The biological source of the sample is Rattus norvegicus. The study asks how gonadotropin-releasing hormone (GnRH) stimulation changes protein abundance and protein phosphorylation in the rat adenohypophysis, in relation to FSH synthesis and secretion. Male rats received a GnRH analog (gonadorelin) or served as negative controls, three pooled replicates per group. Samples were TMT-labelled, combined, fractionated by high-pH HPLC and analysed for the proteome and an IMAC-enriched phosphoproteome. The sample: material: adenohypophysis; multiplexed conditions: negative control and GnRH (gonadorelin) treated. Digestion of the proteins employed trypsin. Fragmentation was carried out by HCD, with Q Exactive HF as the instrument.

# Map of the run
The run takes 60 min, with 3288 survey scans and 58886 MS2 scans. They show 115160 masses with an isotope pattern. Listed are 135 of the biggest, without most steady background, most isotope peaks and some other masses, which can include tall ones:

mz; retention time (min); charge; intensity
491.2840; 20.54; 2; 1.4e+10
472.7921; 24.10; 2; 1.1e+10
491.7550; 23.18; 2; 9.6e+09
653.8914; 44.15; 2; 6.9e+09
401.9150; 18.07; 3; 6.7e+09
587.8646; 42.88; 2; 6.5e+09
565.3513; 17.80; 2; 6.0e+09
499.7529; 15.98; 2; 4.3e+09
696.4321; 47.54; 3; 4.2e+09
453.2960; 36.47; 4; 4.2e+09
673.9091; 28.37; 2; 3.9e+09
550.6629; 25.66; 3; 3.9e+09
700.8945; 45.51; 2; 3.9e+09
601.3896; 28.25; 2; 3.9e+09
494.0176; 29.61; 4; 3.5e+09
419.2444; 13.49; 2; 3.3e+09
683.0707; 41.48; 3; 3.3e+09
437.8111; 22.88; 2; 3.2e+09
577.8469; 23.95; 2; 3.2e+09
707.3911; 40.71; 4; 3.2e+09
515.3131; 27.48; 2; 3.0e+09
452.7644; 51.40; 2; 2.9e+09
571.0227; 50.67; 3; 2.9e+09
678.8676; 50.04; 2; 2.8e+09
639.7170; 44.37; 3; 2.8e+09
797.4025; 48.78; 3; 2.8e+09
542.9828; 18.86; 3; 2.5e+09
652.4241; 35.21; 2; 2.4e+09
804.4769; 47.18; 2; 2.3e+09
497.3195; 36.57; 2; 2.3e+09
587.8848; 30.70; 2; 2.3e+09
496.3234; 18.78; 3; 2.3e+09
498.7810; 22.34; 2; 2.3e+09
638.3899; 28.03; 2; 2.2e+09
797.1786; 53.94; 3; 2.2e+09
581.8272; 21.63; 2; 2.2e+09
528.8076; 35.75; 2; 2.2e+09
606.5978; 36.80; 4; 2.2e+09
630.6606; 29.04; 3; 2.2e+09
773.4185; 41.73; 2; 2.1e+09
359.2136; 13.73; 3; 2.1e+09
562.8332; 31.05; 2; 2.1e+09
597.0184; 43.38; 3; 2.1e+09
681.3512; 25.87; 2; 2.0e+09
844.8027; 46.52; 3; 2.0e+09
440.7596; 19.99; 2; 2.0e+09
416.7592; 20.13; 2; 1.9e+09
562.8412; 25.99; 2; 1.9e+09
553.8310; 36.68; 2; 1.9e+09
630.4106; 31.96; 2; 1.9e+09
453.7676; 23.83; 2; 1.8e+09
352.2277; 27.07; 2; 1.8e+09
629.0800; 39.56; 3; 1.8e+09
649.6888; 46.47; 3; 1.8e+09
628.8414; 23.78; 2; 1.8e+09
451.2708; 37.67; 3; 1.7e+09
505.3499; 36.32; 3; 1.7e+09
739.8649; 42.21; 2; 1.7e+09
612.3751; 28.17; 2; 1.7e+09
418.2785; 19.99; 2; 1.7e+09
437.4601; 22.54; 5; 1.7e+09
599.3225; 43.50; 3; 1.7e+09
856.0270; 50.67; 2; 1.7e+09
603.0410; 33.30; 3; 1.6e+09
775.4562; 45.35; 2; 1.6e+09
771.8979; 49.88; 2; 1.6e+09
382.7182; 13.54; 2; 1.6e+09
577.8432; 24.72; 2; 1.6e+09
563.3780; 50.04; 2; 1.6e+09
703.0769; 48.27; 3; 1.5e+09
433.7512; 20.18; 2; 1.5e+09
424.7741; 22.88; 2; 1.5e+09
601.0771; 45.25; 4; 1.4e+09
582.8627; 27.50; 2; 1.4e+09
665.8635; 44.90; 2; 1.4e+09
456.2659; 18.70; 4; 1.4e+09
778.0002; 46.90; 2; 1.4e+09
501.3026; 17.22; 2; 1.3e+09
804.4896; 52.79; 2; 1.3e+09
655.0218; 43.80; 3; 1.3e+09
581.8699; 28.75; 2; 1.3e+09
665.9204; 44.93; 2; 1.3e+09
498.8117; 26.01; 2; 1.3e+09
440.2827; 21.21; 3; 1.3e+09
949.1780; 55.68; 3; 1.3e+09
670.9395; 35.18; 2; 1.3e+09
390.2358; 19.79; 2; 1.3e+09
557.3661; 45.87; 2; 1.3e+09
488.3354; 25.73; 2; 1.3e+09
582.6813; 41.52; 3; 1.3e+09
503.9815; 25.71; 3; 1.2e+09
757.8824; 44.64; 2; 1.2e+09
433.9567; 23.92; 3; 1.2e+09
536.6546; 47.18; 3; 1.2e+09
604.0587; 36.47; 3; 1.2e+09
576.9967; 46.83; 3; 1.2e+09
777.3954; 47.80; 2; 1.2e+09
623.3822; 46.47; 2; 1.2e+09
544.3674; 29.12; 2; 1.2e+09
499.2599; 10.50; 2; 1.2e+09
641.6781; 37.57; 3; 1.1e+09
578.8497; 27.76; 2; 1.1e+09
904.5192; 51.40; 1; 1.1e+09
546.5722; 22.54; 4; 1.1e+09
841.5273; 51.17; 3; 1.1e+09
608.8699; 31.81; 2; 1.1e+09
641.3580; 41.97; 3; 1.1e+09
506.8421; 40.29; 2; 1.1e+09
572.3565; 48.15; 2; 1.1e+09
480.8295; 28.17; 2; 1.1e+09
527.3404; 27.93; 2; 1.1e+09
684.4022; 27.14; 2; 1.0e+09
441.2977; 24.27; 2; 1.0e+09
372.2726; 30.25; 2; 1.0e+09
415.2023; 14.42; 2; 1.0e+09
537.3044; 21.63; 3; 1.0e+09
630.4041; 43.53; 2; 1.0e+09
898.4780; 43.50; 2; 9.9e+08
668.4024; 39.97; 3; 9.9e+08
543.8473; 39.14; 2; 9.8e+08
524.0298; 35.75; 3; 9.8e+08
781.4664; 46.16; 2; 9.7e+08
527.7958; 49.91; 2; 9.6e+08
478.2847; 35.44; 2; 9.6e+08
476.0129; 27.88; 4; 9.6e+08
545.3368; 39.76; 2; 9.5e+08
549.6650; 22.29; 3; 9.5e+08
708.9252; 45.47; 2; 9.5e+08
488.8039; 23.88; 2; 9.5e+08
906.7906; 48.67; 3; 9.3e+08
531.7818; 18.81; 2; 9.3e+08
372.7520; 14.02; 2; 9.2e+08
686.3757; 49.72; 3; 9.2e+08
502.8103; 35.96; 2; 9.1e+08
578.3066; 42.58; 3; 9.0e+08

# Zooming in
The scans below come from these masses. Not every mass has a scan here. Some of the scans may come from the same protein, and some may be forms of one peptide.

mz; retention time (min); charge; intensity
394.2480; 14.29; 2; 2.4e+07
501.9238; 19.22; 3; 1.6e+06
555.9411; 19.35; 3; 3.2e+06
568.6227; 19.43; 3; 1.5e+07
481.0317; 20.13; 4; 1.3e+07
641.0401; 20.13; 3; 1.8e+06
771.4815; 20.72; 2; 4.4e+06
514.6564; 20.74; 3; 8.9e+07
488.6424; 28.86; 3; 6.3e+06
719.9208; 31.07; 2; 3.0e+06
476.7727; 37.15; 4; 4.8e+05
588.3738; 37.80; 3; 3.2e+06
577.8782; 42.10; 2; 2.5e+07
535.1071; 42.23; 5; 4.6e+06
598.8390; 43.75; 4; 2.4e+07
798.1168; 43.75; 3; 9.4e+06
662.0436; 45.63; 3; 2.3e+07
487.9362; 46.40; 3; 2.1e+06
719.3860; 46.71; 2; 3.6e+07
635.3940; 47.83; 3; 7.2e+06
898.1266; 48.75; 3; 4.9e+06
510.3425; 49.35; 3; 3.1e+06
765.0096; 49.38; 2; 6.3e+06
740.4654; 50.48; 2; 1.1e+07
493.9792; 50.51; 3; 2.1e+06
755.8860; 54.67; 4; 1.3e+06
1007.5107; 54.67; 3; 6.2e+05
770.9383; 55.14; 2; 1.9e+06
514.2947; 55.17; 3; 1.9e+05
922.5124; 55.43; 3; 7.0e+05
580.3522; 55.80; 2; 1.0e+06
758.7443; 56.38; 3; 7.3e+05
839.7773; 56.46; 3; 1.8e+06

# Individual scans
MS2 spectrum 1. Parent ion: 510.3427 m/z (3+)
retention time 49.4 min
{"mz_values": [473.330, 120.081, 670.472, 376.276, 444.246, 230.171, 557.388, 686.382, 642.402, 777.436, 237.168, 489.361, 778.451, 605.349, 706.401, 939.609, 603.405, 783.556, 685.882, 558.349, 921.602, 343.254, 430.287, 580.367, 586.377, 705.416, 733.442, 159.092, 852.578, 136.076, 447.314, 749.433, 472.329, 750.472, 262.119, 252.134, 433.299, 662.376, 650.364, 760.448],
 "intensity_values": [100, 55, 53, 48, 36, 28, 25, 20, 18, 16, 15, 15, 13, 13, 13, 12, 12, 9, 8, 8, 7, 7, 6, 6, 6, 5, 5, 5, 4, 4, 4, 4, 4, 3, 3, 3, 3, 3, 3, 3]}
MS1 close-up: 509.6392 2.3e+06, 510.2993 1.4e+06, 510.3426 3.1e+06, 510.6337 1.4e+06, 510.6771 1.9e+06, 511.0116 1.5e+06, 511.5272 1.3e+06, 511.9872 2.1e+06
Ions assigned:
* 230.171 = cleaved tag
* 237.168 = y2 2+
* 376.276 = y1
* 473.330 = y2
* 557.388 = b3
* 642.402 = y4-NH3
* 670.472 = b4
* 783.556 = b5
* 852.578 = b6-H2O
* 939.609 = b7-H2O
Best match: [TMT6plex]-TLLLLSSVPK[TMT6plex] - almost certain, 98%
Protein: Glucocorticoid receptor (Nr3c1, P06536)

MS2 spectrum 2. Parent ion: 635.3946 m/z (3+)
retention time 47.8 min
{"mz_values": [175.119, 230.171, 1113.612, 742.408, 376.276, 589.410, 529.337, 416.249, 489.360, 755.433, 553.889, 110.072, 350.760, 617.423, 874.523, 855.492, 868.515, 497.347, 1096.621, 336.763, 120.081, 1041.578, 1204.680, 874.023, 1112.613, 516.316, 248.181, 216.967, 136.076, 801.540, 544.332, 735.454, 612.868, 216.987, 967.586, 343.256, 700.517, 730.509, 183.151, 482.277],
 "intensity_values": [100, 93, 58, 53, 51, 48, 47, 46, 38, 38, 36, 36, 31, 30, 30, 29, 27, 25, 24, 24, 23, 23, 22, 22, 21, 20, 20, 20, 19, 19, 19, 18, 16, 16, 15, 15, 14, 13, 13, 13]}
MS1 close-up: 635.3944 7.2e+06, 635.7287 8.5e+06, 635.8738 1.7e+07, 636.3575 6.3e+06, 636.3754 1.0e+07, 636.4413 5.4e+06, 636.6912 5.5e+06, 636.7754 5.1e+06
Ions assigned:
* 120.081 = imm. F
* 175.119 = y1
* 230.171 = cleaved tag
* 343.256 = b1
* 350.760 = b2 2+
* 497.347 = b5-H2O 2+
* 700.517 = b2
* 735.454 = b9 2+
Best match: [TMT6plex]-LK[TMT6plex]PTLSEIELFR - about even, 45%
Protein: U5 small nuclear ribonucleoprotein 200 kDa helicase (Snrnp200, F1LNJ2), if the peptide is right

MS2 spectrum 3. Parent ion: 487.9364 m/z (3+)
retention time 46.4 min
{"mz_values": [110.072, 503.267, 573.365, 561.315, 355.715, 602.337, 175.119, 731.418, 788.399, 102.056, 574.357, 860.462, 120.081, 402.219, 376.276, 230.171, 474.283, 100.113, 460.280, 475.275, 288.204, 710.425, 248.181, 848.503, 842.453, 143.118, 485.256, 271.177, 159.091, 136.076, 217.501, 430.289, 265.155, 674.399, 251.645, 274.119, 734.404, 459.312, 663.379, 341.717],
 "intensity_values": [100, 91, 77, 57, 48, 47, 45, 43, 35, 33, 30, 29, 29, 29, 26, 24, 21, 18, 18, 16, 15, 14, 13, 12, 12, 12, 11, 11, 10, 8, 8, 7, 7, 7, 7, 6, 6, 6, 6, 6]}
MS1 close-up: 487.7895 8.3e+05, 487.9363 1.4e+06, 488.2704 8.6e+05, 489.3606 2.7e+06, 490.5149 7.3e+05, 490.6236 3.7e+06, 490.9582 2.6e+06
Ions assigned:
* 102.056 = imm. E
* 159.091 = imm. W
* 175.119 = y1
* 230.171 = cleaved tag
* 271.177 = y2-NH3
* 274.119 = int. SW
* 288.204 = y2
* 402.219 = b2
* 474.283 = y3
* 475.275 = a3
* 485.256 = b3-H2O
* 503.267 = b3
* 561.315 = y4
* 602.337 = b4
* 674.399 = y5
* 731.418 = y6
* 788.399 = b6
* 842.453 = y7-H2O
* 860.462 = y7
Best match: [TMT6plex]-GDTVEGLSWLR - almost certain, 99%
Protein: Putative hydroxypyruvate isomerase (Hyi, F1LZJ4)

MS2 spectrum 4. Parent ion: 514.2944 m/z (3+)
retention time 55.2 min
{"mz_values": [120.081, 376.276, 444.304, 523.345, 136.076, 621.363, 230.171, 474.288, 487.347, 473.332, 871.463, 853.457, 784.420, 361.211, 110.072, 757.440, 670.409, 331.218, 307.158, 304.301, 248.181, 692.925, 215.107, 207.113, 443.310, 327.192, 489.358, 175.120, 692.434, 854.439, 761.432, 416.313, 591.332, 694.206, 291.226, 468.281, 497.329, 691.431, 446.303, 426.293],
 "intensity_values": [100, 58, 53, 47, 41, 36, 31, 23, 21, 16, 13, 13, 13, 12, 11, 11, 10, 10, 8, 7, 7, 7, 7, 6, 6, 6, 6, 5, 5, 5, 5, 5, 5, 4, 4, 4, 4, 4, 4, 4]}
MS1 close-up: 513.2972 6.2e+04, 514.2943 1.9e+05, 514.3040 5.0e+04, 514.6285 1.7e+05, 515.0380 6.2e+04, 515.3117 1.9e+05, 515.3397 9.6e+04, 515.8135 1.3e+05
Ions assigned:
* 120.081 = imm. F
* 136.076 = imm. Y
* 230.171 = cleaved tag
* 327.192 = y3-NH3 2+
* 361.211 = b1
* 376.276 = y1
* 446.303 = a2
* 474.288 = b2
* 523.345 = y2
* 621.363 = b3
* 670.409 = y3
* 757.440 = y4
* 784.420 = b4
* 853.457 = b5-H2O
* 871.463 = b5
Best match: [TMT6plex]-MLFYSFFK[TMT6plex] - almost certain, 99%
Protein: U6 snRNA-associated Sm-like protein LSm2 (Lsm2, A6KTP6)

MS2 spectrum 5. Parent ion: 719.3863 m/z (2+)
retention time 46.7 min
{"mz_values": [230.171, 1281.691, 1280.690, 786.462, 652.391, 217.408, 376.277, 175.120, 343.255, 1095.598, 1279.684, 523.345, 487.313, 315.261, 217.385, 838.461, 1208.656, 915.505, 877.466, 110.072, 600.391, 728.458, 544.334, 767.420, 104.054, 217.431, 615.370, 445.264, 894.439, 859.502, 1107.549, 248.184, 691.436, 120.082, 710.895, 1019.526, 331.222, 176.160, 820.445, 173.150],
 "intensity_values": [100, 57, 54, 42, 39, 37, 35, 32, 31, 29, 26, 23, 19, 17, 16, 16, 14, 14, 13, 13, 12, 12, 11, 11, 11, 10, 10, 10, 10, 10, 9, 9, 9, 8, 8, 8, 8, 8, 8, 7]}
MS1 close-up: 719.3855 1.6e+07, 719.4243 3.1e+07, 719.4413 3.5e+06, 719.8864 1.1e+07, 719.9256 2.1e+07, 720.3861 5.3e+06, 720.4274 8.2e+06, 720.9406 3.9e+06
Ions assigned:
* 104.054 = imm. M
* 175.120 = y1
* 230.171 = cleaved tag
* 331.222 = b1
* 445.264 = b2
* 544.334 = b3
* 615.370 = b4
* 728.458 = b5
* 859.502 = b6
* 894.439 = y7
* 1019.526 = b7
* 1107.549 = y9
Best match: [TMT6plex]-TNVALMC[Carbamidomethyl]MLR - almost certain, 99%
Protein: U5 small nuclear ribonucleoprotein 200 kDa helicase (Snrnp200, F1LNJ2)
Apparently also in the isolation window: [TMT6plex]-LGSLADEFK[TMT6plex]/2 at m/z 719.42, with y1 376.277, b3 487.313, y2 523.345, y3 652.391, y4 767.420, b6 786.462, y5 838.461, b7 915.505, y8 1095.598

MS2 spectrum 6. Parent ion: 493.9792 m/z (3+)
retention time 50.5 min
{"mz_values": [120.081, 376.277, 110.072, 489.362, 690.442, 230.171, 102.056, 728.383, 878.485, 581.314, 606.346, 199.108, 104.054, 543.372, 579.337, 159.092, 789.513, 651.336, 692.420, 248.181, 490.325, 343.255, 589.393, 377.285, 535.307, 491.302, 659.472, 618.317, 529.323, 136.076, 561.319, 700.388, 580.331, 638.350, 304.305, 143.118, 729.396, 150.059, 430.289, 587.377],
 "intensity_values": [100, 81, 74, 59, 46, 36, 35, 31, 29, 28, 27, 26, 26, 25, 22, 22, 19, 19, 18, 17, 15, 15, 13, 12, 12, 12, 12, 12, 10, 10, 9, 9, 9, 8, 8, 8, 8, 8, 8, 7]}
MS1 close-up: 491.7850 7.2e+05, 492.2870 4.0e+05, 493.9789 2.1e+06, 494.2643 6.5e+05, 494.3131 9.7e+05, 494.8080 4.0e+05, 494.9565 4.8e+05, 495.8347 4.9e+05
Ions assigned:
* 102.056 = imm. E
* 120.081 = imm. F
* 230.171 = cleaved tag
* 376.277 = y1
* 489.362 = y2
* 579.337 = b3
* 659.472 = y4
* 692.420 = b4
* 878.485 = b6
Best match: [TMT6plex]-FTTLEGLLK[TMT6plex] - almost certain, 99%
Protein: Zinc finger protein ZPR1 (Zpr1, A6J476)

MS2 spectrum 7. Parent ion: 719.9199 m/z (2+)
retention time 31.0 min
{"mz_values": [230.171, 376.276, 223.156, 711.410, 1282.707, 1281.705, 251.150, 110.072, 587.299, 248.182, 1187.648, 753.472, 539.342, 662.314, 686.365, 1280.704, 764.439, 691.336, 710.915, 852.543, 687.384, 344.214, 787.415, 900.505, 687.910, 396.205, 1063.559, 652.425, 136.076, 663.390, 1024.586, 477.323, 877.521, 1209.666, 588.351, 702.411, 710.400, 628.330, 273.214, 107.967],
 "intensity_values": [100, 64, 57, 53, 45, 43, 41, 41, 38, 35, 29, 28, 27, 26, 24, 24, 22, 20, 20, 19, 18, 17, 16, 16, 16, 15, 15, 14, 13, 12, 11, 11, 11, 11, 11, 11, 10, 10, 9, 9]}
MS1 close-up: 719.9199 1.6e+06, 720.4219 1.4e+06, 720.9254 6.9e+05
Ions assigned:
* 136.076 = imm. Y
* 230.171 = cleaved tag
* 344.214 = b1
* 376.276 = y1
* 539.342 = y2
* 587.299 = b3
* 652.425 = y3
* 686.365 = b4
* 710.915 = precursor-H2O 2+
* 711.410 = precursor-NH3 2+
* 753.472 = y4
* 787.415 = b5
* 852.543 = y5
* 900.505 = b6
* 1063.559 = b7
Best match: [TMT6plex]-NNEVTLYK[TMT6plex] - almost certain, 99%
Protein: Flavin-containing monooxygenase 3 (Fmo3, Q9EQ76)

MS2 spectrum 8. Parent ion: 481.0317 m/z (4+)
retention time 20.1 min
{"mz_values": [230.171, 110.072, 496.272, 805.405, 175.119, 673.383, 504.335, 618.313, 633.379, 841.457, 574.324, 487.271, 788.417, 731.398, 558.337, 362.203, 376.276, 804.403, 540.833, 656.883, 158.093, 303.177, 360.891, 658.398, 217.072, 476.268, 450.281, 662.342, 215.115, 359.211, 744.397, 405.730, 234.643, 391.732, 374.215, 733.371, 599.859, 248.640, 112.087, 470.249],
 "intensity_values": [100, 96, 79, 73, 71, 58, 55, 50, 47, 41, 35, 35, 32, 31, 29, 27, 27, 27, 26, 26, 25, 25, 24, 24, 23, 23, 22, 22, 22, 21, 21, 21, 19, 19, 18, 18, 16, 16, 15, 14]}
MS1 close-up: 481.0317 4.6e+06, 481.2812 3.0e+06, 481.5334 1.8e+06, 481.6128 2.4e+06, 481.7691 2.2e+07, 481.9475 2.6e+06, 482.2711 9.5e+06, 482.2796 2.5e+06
Ions assigned:
* 110.072 = imm. H
* 112.087 = imm. R-NH3
* 158.093 = y1-NH3
* 175.119 = y1
* 230.171 = cleaved tag
* 248.640 = b2 2+
* 359.211 = b1
* 360.891 = b5 3+
* 362.203 = b4 2+
* 374.215 = y3
* 496.272 = b2
* 540.833 = b5 2+
* 558.337 = y5
* 599.859 = y9 2+
* 656.883 = y10 2+
* 673.383 = b8-H2O 2+
* 744.397 = y7
* 841.457 = y8
Best match: [TMT6plex]-EHINK[TMT6plex]PADAIQAR - almost certain, 99%
Protein: DnaJ homolog subfamily C member 16 (Dnajc16, Q5FVM7)

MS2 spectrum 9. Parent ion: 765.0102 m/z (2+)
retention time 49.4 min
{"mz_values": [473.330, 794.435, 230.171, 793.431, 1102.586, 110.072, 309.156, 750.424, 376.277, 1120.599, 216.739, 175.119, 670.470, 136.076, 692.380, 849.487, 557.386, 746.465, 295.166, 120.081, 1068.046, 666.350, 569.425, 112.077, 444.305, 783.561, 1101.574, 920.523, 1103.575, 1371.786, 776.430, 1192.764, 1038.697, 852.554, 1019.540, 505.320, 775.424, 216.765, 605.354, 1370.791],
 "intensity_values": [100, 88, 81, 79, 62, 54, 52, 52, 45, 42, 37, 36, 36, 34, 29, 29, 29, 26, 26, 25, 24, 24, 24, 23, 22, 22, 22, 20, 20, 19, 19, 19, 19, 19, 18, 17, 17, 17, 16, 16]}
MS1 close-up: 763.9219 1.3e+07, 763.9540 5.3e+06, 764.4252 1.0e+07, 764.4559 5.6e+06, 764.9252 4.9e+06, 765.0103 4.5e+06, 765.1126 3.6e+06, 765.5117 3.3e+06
Same neutral mass as scan 1, at another charge and at about the same time. The peaks in common include that scan's b3, b4, b5, y1 and y2.
Ions assigned:
* 230.171 = cleaved tag
* 376.277 = y1
* 444.305 = b2
* 473.330 = y2
* 557.386 = b3
* 670.470 = b4
* 746.465 = y5
* 783.561 = b5
Best match: [TMT6plex]-TLLLLSSVPK[TMT6plex] - almost certain, 99%
Protein: Glucocorticoid receptor (Nr3c1, P06536)

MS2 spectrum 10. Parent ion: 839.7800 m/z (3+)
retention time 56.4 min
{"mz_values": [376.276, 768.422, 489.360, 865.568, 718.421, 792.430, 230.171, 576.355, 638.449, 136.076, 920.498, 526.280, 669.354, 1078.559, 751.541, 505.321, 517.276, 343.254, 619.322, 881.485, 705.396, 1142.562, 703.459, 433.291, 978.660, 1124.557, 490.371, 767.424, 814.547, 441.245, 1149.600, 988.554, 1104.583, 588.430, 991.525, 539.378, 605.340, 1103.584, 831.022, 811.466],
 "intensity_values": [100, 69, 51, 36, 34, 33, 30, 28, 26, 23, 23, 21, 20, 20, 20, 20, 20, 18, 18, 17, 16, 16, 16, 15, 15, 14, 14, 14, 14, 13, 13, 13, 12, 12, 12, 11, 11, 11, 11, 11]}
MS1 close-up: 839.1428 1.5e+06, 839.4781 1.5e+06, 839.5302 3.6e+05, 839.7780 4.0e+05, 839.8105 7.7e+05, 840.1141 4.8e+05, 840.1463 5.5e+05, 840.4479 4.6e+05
Ions assigned:
* 136.076 = imm. Y
* 230.171 = cleaved tag
* 376.276 = y1
* 505.321 = y2
* 576.355 = y3
* 605.340 = b3
* 705.396 = y4
* 718.421 = b4
* 792.430 = y5
* 881.485 = b5
* 920.498 = y6
* 991.525 = y7
* 1078.559 = y8
* 1124.557 = b7-H2O
* 1142.562 = b7
* 1149.600 = y9
Best match: [TMT6plex]-MMILYC[Carbamidomethyl]TLLASAQSEAEK[TMT6plex] - almost certain, 99%
Protein: U5 small nuclear ribonucleoprotein 200 kDa helicase (Snrnp200, F1LNJ2)

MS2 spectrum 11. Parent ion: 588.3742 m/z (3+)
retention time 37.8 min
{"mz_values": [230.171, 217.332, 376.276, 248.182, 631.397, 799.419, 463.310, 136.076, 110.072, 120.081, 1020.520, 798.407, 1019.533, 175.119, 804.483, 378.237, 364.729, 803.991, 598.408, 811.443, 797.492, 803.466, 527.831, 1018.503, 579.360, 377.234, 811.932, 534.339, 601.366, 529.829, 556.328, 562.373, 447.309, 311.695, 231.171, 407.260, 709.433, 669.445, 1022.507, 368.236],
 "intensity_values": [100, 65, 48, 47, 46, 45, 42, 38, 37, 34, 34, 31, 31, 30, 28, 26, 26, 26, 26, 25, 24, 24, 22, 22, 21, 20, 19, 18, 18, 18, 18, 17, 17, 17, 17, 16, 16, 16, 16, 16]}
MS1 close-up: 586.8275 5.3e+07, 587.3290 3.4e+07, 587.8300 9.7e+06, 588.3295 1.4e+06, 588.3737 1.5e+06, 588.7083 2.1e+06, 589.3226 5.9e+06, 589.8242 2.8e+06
Ions assigned:
* 120.081 = imm. F
* 376.276 = y1
* 407.260 = b3 2+
* 463.310 = y2
* 527.831 = b5 2+
* 562.373 = y3
* 601.366 = b6 2+
* 709.433 = y4
Best match: [TMT6plex]-K[TMT6plex]PELQFVSK[TMT6plex] - almost certain, 98%
Protein: BTB (POZ) domain containing 3 (Predicted) (Btbd3, A6HQL4)

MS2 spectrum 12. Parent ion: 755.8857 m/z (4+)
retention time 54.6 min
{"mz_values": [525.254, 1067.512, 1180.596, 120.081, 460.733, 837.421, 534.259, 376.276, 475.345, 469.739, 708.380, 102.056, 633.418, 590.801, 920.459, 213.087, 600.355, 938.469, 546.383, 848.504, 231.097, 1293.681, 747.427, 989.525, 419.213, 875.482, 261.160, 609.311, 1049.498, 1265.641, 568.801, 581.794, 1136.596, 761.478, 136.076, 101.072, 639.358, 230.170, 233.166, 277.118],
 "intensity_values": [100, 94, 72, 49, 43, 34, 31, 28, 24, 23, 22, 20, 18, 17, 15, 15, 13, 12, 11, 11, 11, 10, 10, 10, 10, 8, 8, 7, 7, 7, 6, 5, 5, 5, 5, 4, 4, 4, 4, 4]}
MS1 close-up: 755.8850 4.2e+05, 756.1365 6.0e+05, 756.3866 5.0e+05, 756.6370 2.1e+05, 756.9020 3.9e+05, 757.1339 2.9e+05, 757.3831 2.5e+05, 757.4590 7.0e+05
Ions assigned:
* 101.072 = imm. Q
* 102.056 = imm. E
* 120.081 = imm. F
* 230.170 = cleaved tag
* 376.276 = y1
* 475.345 = y2
* 546.383 = y3
* 600.355 = b3
* 633.418 = y4
* 747.427 = b4
* 761.478 = y5
* 848.504 = y6
* 875.482 = b5
* 989.525 = b6
* 1136.596 = b7
* 1265.641 = b8
Best match: [TMT6plex]-LQEFQNFEQTFEEC[Carbamidomethyl]ISQSAVK[TMT6plex] - almost certain, 99%
Protein: Mitofusin-1 (Mfn1, Q8R4Z9)

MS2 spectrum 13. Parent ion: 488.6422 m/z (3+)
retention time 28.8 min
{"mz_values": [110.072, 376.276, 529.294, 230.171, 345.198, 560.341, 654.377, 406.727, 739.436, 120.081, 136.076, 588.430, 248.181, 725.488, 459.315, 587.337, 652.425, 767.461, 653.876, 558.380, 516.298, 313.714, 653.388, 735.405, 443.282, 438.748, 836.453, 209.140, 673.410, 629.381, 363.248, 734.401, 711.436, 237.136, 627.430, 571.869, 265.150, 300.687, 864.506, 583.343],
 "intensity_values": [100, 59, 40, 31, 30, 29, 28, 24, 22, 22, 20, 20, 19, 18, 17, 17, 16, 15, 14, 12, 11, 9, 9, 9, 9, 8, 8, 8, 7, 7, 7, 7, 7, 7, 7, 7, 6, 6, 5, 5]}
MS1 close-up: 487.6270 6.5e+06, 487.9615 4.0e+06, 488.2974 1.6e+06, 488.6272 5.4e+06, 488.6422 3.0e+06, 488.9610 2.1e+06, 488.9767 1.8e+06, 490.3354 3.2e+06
Ions assigned:
* 110.072 = imm. H
* 230.171 = cleaved tag
* 363.248 = y4 2+
* 376.276 = y1
* 438.748 = b6 2+
* 529.294 = b3
* 588.430 = y3
* 711.436 = a5
* 725.488 = y4
* 739.436 = b5
Best match: [TMT6plex]-QGNPIHVLK[TMT6plex] - almost certain, 98%
Protein: Angio-associated, migratory cell protein (Aamp, G3V7V2)

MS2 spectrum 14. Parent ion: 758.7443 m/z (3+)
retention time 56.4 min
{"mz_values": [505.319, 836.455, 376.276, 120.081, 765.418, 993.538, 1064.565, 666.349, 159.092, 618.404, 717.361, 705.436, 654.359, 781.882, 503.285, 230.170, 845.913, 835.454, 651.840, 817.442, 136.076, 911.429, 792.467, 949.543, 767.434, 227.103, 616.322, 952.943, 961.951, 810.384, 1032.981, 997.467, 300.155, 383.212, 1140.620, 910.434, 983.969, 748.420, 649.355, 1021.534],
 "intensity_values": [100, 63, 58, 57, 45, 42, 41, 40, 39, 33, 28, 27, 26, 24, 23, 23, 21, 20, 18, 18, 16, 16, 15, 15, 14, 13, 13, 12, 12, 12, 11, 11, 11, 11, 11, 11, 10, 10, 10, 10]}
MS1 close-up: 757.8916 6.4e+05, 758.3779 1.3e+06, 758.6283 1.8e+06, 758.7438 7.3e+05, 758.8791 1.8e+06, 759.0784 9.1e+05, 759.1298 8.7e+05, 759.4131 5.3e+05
Ions assigned:
* 120.081 = imm. F
* 159.092 = imm. W
* 230.170 = cleaved tag
* 649.355 = b4
* 654.359 = y6
* 748.420 = b5
* 817.442 = b6-H2O
* 835.454 = b6
* 993.538 = y9
* 1021.534 = b7
* 1140.620 = y10
Best match: [TMT6plex]-FSANVSWLFPELPGVPER - highly likely, 90%
Protein: Putative hydroxypyruvate isomerase (Hyi, F1LZJ4)

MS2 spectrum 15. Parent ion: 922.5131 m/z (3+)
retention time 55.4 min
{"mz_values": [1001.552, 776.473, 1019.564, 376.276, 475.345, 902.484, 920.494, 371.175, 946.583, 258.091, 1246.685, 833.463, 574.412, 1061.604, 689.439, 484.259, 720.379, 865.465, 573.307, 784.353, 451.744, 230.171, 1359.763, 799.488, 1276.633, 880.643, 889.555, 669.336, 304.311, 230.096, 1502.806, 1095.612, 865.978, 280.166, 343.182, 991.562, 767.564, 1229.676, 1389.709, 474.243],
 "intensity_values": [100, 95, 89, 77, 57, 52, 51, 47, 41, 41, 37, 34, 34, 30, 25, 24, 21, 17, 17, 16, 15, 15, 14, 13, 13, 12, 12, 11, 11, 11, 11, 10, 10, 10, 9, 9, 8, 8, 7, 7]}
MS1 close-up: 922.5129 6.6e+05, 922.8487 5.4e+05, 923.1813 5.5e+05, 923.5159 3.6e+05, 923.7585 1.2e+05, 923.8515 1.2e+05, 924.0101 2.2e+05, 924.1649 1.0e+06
Ions assigned: nothing assigned
Best match: no peptide assigned

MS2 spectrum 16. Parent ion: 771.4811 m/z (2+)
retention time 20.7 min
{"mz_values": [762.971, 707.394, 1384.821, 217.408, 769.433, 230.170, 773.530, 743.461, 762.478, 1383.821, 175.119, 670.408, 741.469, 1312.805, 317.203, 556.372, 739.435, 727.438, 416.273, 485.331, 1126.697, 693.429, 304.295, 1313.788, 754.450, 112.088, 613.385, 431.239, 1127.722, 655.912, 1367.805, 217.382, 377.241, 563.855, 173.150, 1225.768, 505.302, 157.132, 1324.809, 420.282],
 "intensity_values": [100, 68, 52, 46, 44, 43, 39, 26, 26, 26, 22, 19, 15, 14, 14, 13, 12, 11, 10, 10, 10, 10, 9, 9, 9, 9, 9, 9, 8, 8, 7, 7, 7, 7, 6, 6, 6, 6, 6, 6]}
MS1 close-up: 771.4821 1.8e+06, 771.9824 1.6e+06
Ions assigned:
* 112.088 = imm. R-NH3
* 175.119 = y1
* 230.170 = cleaved tag
* 317.203 = b1
* 416.273 = b2
* 431.239 = y4
* 556.372 = b6 2+
* 563.855 = y8 2+
* 613.385 = y9 2+
* 655.912 = b8 2+
* 762.478 = precursor-H2O 2+
* 762.971 = precursor-NH3 2+
* 769.433 = y7
* 773.530 = b3
* 1126.697 = y8
* 1225.768 = y9
Best match: [TMT6plex]-SVK[TMT6plex]PQLAQGR - almost certain, 99%
Protein: LSM14A mRNA processing body assembly factor (Lsm14a, A0A0G2JUK2)

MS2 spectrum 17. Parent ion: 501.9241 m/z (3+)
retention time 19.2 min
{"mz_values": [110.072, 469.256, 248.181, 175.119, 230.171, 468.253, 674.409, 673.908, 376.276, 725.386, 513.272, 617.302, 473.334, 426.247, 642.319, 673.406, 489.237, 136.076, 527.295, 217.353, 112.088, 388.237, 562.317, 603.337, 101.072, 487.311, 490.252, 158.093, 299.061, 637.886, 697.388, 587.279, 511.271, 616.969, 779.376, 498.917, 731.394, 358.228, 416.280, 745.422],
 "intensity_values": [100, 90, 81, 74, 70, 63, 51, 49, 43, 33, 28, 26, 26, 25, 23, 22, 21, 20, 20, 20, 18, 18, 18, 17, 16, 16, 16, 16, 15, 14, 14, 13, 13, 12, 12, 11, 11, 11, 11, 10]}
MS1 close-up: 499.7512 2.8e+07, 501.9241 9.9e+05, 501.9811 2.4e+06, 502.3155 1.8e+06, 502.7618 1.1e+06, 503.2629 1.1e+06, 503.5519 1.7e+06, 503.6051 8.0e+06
Ions assigned:
* 101.072 = imm. Q
* 110.072 = imm. H
* 112.088 = imm. R-NH3
* 136.076 = imm. Y
* 158.093 = y1-NH3
* 175.119 = y1
* 230.171 = cleaved tag
* 358.228 = b1
* 426.247 = y4
* 489.237 = b6 2+
* 527.295 = y5
* 562.317 = b3
* 642.319 = y6
* 697.388 = a4
* 725.386 = b4
* 779.376 = y7
Best match: [TMT6plex]-QFGYHDTPGPR - almost certain, 99%
Protein: Zinc finger and SCAN domain containing 21 (Zscan21, Q6AXN8)

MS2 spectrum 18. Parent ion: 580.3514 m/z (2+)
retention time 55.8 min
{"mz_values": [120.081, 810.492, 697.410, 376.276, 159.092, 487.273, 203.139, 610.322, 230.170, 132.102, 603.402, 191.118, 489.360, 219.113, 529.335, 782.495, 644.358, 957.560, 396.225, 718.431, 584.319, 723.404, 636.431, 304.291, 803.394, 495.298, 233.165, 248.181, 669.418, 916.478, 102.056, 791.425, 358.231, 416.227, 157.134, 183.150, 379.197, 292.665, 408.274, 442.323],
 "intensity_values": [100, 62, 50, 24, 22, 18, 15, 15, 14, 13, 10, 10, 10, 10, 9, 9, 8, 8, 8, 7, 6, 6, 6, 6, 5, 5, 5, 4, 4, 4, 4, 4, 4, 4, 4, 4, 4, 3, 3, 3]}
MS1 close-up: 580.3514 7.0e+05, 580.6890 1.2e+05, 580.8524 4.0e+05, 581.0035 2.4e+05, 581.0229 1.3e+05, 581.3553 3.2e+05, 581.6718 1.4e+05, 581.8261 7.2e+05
Ions assigned:
* 102.056 = imm. E
* 120.081 = imm. F
* 132.102 = y1
* 191.118 = int. FA-CO
* 203.139 = y2
* 219.113 = int. FA
* 230.170 = cleaved tag
* 358.231 = b1
* 487.273 = b2
* 584.319 = b3
* 669.418 = a4
* 697.410 = b4
* 782.495 = a5
* 810.492 = b5
* 957.560 = b6
Best match: [TMT6plex]-QEPLLFAL - almost certain, 99%
Protein: Ro60, Y RNA binding protein (Ro60, A0ABK0LK12)

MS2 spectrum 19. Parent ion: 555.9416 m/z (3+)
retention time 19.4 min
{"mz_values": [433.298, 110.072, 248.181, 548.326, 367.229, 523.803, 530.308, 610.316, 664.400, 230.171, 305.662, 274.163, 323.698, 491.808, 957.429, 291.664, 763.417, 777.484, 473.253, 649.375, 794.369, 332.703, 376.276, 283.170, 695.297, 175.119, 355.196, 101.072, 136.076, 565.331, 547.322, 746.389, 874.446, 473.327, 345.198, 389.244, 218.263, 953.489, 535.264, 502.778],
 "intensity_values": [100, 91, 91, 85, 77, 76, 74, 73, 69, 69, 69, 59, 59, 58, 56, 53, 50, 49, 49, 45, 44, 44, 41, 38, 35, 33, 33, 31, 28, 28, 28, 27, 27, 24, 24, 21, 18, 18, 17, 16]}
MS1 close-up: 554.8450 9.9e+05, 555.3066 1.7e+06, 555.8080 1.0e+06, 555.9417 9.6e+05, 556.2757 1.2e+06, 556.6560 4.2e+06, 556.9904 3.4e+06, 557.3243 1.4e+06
Ions assigned:
* 101.072 = imm. Q
* 110.072 = imm. H
* 136.076 = imm. Y
* 175.119 = y1
* 230.171 = cleaved tag
* 305.662 = b3 2+
* 345.198 = b1
* 355.196 = b4 2+
* 473.253 = b2
* 535.264 = y4
* 610.316 = b3
* 695.297 = y5
* 794.369 = y6
* 957.429 = y7
Best match: [TMT6plex]-DQHVYVC[Carbamidomethyl]TVC[Carbamidomethyl]R - almost certain, 99%
Protein: General transcription factor IIH subunit 2 (Gtf2h2, A0JN27)
Apparently also in the isolation window: [TMT6plex]-HPTVLQNTDGK[TMT6plex]/3 at m/z 556.66, with y1 376.276, y2 433.298, y3 548.326, b3 565.331, y4 649.375, b4 664.400, y5 763.417, b5 777.484

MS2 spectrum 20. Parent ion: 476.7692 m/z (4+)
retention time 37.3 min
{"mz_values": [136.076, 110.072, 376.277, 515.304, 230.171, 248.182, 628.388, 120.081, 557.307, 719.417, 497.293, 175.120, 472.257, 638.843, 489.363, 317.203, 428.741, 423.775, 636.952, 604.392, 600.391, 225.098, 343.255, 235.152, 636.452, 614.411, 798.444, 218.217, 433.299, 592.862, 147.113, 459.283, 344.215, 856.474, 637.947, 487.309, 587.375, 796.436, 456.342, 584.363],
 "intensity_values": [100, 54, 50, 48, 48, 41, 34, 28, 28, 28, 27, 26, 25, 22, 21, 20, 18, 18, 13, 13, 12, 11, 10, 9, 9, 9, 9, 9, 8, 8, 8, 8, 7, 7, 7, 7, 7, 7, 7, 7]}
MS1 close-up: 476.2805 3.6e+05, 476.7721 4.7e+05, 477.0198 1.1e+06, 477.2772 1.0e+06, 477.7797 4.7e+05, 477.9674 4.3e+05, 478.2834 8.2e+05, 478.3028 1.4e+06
Ions assigned:
* 110.072 = imm. H
* 136.076 = imm. Y
* 225.098 = int. SH
* 230.171 = cleaved tag
* 317.203 = b1
* 376.277 = y1
* 428.741 = y5 2+
* 472.257 = y6 2+
* 487.309 = a3
* 489.363 = y2
* 497.293 = b3-H2O
* 515.304 = b3
* 557.307 = y8 2+
* 600.391 = a4
* 604.392 = y3
* 628.388 = b4
* 638.843 = y9 2+
* 719.417 = y4
* 856.474 = y5
Best match: [TMT6plex]-SPTLYGISHDDLK[TMT6plex] - almost certain, 99%
Protein: U5 small nuclear ribonucleoprotein 200 kDa helicase (Snrnp200, F1LNJ2)

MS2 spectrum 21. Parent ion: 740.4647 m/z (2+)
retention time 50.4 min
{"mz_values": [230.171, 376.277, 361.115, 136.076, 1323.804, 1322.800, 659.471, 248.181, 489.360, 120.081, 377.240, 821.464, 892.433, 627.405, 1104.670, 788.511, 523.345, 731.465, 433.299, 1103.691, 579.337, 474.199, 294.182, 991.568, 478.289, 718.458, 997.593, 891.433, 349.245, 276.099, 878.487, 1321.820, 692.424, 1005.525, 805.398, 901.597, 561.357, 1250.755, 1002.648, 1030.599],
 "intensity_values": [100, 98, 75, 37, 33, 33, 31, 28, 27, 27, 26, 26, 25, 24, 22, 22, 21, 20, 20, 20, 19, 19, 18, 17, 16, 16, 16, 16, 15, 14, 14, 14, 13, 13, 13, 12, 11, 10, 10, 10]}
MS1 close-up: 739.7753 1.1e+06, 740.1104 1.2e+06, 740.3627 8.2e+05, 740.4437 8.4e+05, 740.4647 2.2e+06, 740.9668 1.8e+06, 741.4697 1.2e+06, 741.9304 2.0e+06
Same neutral mass as scan 6, in a different charge state and at about the same time. Shared peaks include scan 6's b3, b4, b6, y1, y2 and y4.
Ions assigned:
* 120.081 = imm. F
* 230.171 = cleaved tag
* 349.245 = a1
* 376.277 = y1
* 377.240 = b1
* 478.289 = b2
* 489.360 = y2
* 579.337 = b3
* 659.471 = y4
* 692.424 = b4
* 731.465 = precursor-H2O 2+
* 788.511 = y5
* 821.464 = b5
* 878.487 = b6
* 901.597 = y6
* 991.568 = b7
* 1002.648 = y7
* 1103.691 = y8
Best match: [TMT6plex]-FTTLEGLLK[TMT6plex] - almost certain, 99%
Protein: Zinc finger protein ZPR1 (Zpr1, A6J476)

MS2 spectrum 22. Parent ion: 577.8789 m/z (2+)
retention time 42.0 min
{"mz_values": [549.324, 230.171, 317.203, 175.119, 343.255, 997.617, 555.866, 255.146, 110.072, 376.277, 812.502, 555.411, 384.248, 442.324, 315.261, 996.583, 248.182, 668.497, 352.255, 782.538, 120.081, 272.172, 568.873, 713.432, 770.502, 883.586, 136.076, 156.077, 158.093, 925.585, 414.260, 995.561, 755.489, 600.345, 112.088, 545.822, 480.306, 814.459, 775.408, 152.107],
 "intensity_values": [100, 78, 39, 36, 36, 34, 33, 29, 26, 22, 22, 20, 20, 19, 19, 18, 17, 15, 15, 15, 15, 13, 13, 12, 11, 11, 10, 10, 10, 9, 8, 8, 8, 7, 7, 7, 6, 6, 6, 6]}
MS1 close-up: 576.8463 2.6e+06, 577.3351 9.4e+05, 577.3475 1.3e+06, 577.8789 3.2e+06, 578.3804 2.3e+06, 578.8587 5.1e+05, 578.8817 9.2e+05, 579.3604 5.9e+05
Ions assigned:
* 112.088 = imm. R-NH3
* 158.093 = y1-NH3
* 175.119 = y1
* 230.171 = cleaved tag
* 255.146 = y2-NH3
* 272.172 = y2
* 315.261 = a1
* 343.255 = b1
* 442.324 = b2
* 555.411 = b3
* 568.873 = precursor-H2O 2+
* 600.345 = y5
* 668.497 = b4
* 713.432 = y6
* 782.538 = b5
* 812.502 = y7
* 883.586 = b6
Best match: [TMT6plex]-LVLINTPR - almost certain, 99%
Protein: Putative hydroxypyruvate isomerase (Hyi, F1LZJ4)

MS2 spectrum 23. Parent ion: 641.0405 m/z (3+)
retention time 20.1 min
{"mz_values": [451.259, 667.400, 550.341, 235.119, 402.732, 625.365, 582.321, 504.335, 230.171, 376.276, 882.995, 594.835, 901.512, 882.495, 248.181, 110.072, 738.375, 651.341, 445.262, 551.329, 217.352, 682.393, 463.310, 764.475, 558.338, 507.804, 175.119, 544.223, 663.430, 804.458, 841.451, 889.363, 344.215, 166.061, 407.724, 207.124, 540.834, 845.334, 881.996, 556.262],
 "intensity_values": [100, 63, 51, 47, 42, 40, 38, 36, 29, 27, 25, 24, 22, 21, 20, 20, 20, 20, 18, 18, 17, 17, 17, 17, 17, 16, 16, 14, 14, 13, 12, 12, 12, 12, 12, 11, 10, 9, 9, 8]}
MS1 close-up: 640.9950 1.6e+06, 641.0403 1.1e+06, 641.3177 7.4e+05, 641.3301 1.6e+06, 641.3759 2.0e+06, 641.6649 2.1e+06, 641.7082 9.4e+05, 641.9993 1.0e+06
The same neutral mass as scan 8, at another charge and at about the same time. Shared peaks include that scan's b5 2+, y1, y5 and y8.
Ions assigned:
* 110.072 = imm. H
* 175.119 = y1
* 230.171 = cleaved tag
* 540.834 = b5 2+
* 558.338 = y5
* 682.393 = b8 2+
* 841.451 = y8
Best match: [TMT6plex]-EHINK[TMT6plex]PADAIQAR - highly likely, 90%
Protein: DnaJ homolog subfamily C member 16 (Dnajc16, Q5FVM7)

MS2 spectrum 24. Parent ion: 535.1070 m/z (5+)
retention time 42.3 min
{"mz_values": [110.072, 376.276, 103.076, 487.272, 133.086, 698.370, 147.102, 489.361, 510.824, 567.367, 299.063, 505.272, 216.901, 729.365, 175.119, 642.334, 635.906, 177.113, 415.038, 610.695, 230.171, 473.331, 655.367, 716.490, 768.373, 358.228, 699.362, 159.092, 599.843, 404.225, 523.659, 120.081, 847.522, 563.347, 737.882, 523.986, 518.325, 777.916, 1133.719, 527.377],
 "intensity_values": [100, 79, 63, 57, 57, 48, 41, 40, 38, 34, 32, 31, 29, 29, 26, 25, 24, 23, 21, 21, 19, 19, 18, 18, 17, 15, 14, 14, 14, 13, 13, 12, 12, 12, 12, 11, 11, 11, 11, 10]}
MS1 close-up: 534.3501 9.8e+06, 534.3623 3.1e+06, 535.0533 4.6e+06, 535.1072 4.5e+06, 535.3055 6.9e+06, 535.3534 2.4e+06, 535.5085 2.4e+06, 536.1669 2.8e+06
Ions assigned:
* 110.072 = imm. H
* 120.081 = imm. F
* 175.119 = y1
* 230.171 = cleaved tag
* 404.225 = y3
* 505.272 = y4
* 510.824 = b7 2+
* 523.659 = b12 3+
* 567.367 = b8 2+
* 610.695 = b14 3+
* 642.334 = y5
* 729.365 = y6
* 1133.719 = b8
Best match: [TMT6plex]-VRPVPLELHIQGFNISHTQTR - almost certain, 99%
Protein: U5 small nuclear ribonucleoprotein 200 kDa helicase (Snrnp200, F1LNJ2)

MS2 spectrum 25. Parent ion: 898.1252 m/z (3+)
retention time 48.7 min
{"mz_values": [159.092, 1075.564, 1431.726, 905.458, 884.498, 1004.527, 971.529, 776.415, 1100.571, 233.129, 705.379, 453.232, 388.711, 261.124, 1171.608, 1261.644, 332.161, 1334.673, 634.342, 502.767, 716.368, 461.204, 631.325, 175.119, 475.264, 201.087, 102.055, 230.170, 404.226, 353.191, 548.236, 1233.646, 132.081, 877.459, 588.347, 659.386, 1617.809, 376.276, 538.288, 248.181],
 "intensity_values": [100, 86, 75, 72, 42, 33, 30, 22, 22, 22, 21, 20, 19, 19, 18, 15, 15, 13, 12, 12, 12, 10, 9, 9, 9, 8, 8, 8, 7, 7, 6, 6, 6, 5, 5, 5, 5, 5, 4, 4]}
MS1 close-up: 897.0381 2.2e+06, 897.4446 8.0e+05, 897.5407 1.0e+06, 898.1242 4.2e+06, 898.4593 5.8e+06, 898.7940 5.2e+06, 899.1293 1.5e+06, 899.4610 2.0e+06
Ions assigned:
* 102.055 = imm. E
* 159.092 = imm. W
* 175.119 = y1
* 201.087 = int. EA
* 230.170 = cleaved tag
* 233.129 = int. PY-CO
* 261.124 = int. PY
* 332.161 = int. PYA
* 404.226 = y4
* 461.204 = int. PYAE
* 475.264 = y5
* 548.236 = int. PYAES
* 588.347 = y6
* 634.342 = b4
* 659.386 = y7
* 705.379 = b5
* 716.368 = y14 2+
* 776.415 = b6
* 877.459 = a7
* 884.498 = y9
* 905.458 = b7
* 971.529 = y10
* 1004.527 = b8
* 1075.564 = b9
* 1100.571 = y11
* 1171.608 = y12
* 1233.646 = a10
* 1261.644 = b10
* 1334.673 = y13
* 1431.726 = y14
* 1617.809 = y15
Best match: [TMT6plex]-AGFEAAEVAWPYAESPQALASAAR - almost certain, 99%
Protein: Putative hydroxypyruvate isomerase (Hyi, F1LZJ4)

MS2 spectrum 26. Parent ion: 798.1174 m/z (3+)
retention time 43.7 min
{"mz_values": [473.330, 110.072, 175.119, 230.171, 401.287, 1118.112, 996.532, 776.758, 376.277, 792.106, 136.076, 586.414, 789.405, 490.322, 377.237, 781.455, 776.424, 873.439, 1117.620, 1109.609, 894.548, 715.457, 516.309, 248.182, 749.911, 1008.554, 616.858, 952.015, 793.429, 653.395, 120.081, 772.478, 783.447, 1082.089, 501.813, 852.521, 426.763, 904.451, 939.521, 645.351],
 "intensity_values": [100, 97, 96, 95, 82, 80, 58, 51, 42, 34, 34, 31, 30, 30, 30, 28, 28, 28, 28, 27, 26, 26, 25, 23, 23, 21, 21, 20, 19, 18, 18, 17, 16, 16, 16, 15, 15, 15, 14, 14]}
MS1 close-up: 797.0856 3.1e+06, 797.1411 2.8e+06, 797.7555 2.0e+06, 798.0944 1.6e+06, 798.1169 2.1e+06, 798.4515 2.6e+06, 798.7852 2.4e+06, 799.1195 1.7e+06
Ions assigned:
* 110.072 = imm. H
* 120.081 = imm. F
* 136.076 = imm. Y
* 175.119 = y1
* 230.171 = cleaved tag
* 377.237 = b1
* 401.287 = y3
* 490.322 = b2
* 501.813 = y6 2+
* 516.309 = y4
* 616.858 = y8 2+
* 645.351 = y5
* 653.395 = b3
* 749.911 = y10 2+
* 781.455 = b4
* 792.106 = precursor-H2O 3+
* 952.015 = y13 2+
* 996.532 = b12 2+
* 1008.554 = y14 2+
* 1109.609 = b14 2+
Best match: [TMT6plex]-FLYQLHETEK[TMT6plex]EDLIR - almost certain, 99%
Protein: U5 small nuclear ribonucleoprotein 200 kDa helicase (Snrnp200, F1LNJ2)

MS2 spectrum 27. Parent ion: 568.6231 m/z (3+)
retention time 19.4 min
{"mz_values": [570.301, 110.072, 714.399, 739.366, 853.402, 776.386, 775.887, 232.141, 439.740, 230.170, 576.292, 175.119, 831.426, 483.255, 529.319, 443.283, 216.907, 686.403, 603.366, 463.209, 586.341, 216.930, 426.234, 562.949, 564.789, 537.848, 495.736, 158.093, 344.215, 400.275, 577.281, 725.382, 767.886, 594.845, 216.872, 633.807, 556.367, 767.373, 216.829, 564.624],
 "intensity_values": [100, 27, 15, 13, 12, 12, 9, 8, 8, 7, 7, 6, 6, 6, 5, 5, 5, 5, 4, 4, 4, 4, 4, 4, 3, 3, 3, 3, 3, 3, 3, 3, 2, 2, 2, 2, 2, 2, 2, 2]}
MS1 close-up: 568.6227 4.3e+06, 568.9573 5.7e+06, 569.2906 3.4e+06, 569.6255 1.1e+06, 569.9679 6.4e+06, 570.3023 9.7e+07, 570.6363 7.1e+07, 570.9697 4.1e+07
Ions assigned:
* 110.072 = imm. H
* 158.093 = y1-NH3
* 175.119 = y1
* 230.170 = cleaved tag
* 232.141 = y2
* 400.275 = b2
* 426.234 = b6 2+
* 463.209 = y4
* 483.255 = b7 2+
* 495.736 = y8 2+
* 529.319 = b3
* 562.949 = precursor-NH3 3+
* 564.789 = b8 2+
* 576.292 = y5
* 586.341 = b4
* 686.403 = a5
* 714.399 = b5
* 739.366 = y6
* 853.402 = y7
Best match: [TMT6plex]-AVEGQHNYLC[Carbamidomethyl]AGR - almost certain, 99%
Protein: Glucocorticoid receptor (Nr3c1, P06536) (or a close relative)

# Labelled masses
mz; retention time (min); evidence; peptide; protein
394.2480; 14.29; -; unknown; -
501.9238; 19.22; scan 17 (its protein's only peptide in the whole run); [TMT6plex]-QFGYHDTPGPR; Zscan21 (rests on one peptide)
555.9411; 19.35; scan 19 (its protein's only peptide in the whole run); [TMT6plex]-DQHVYVC[Carbamidomethyl]TVC[Carbamidomethyl]R; Gtf2h2 (rests on one peptide)
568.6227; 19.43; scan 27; [TMT6plex]-AVEGQHNYLC[Carbamidomethyl]AGR; Nr3c1 (or a close relative)
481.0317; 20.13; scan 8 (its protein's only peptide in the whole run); [TMT6plex]-EHINK[TMT6plex]PADAIQAR; Dnajc16 (rests on one peptide)
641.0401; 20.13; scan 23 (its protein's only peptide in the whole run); [TMT6plex]-EHINK[TMT6plex]PADAIQAR; Dnajc16 (rests on one peptide)
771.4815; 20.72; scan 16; [TMT6plex]-SVK[TMT6plex]PQLAQGR; Lsm14a
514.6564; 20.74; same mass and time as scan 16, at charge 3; [TMT6plex]-SVK[TMT6plex]PQLAQGR; Lsm14a
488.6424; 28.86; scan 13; [TMT6plex]-QGNPIHVLK[TMT6plex]; Aamp
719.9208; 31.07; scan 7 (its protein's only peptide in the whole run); [TMT6plex]-NNEVTLYK[TMT6plex]; Fmo3 (rests on one peptide)
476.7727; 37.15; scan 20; [TMT6plex]-SPTLYGISHDDLK[TMT6plex]; Snrnp200
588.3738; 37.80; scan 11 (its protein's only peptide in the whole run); [TMT6plex]-K[TMT6plex]PELQFVSK[TMT6plex]; Btbd3 (rests on one peptide)
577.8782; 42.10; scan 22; [TMT6plex]-LVLINTPR; Hyi
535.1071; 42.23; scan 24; [TMT6plex]-VRPVPLELHIQGFNISHTQTR; Snrnp200
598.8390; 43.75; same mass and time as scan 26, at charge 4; [TMT6plex]-FLYQLHETEK[TMT6plex]EDLIR; Snrnp200
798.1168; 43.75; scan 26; [TMT6plex]-FLYQLHETEK[TMT6plex]EDLIR; Snrnp200
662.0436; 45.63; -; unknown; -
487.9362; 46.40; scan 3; [TMT6plex]-GDTVEGLSWLR; Hyi
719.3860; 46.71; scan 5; [TMT6plex]-TNVALMC[Carbamidomethyl]MLR; Snrnp200
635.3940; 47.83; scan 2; [TMT6plex]-LK[TMT6plex]PTLSEIELFR (only a guess); Snrnp200, if the peptide is right
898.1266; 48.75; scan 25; [TMT6plex]-AGFEAAEVAWPYAESPQALASAAR; Hyi
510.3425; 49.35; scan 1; [TMT6plex]-TLLLLSSVPK[TMT6plex]; Nr3c1
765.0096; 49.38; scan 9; [TMT6plex]-TLLLLSSVPK[TMT6plex]; Nr3c1
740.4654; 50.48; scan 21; [TMT6plex]-FTTLEGLLK[TMT6plex]; Zpr1
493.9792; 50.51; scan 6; [TMT6plex]-FTTLEGLLK[TMT6plex]; Zpr1
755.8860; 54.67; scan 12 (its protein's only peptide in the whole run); [TMT6plex]-LQEFQNFEQTFEEC[Carbamidomethyl]ISQSAVK[TMT6plex]; Mfn1 (rests on one peptide)
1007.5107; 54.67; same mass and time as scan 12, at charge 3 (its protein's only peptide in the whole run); [TMT6plex]-LQEFQNFEQTFEEC[Carbamidomethyl]ISQSAVK[TMT6plex]; Mfn1 (rests on one peptide)
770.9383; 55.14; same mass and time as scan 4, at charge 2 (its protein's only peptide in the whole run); [TMT6plex]-MLFYSFFK[TMT6plex]; Lsm2 (rests on one peptide)
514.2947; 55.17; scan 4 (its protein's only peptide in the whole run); [TMT6plex]-MLFYSFFK[TMT6plex]; Lsm2 (rests on one peptide)
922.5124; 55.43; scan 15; unknown; -
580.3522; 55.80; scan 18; [TMT6plex]-QEPLLFAL; Ro60
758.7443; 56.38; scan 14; [TMT6plex]-FSANVSWLFPELPGVPER; Hyi
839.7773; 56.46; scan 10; [TMT6plex]-MMILYC[Carbamidomethyl]TLLASAQSEAEK[TMT6plex]; Snrnp200

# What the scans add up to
- Scans 1, 9 and 27: 2 peptides of Glucocorticoid receptor (Nr3c1, P06536). These scans cover residues 467-479 and 686-695 of its 795 residues. 1 of the peptides could also come from a close relative.
- Scans 3, 14, 22 and 25: 4 peptides of Putative hydroxypyruvate isomerase (Hyi, F1LZJ4). These scans cover residues 6-23, 30-53, 59-66 and 254-264 of its 277 residues.
- Scans 5, 10, 20, 24 and 26: 5 peptides of U5 small nuclear ribonucleoprotein 200 kDa helicase (Snrnp200, F1LNJ2). These scans cover residues 326-343, 359-373, 510-519, 932-944 and 1521-1541 of its 2139 residues. Scan 2 may belong here too.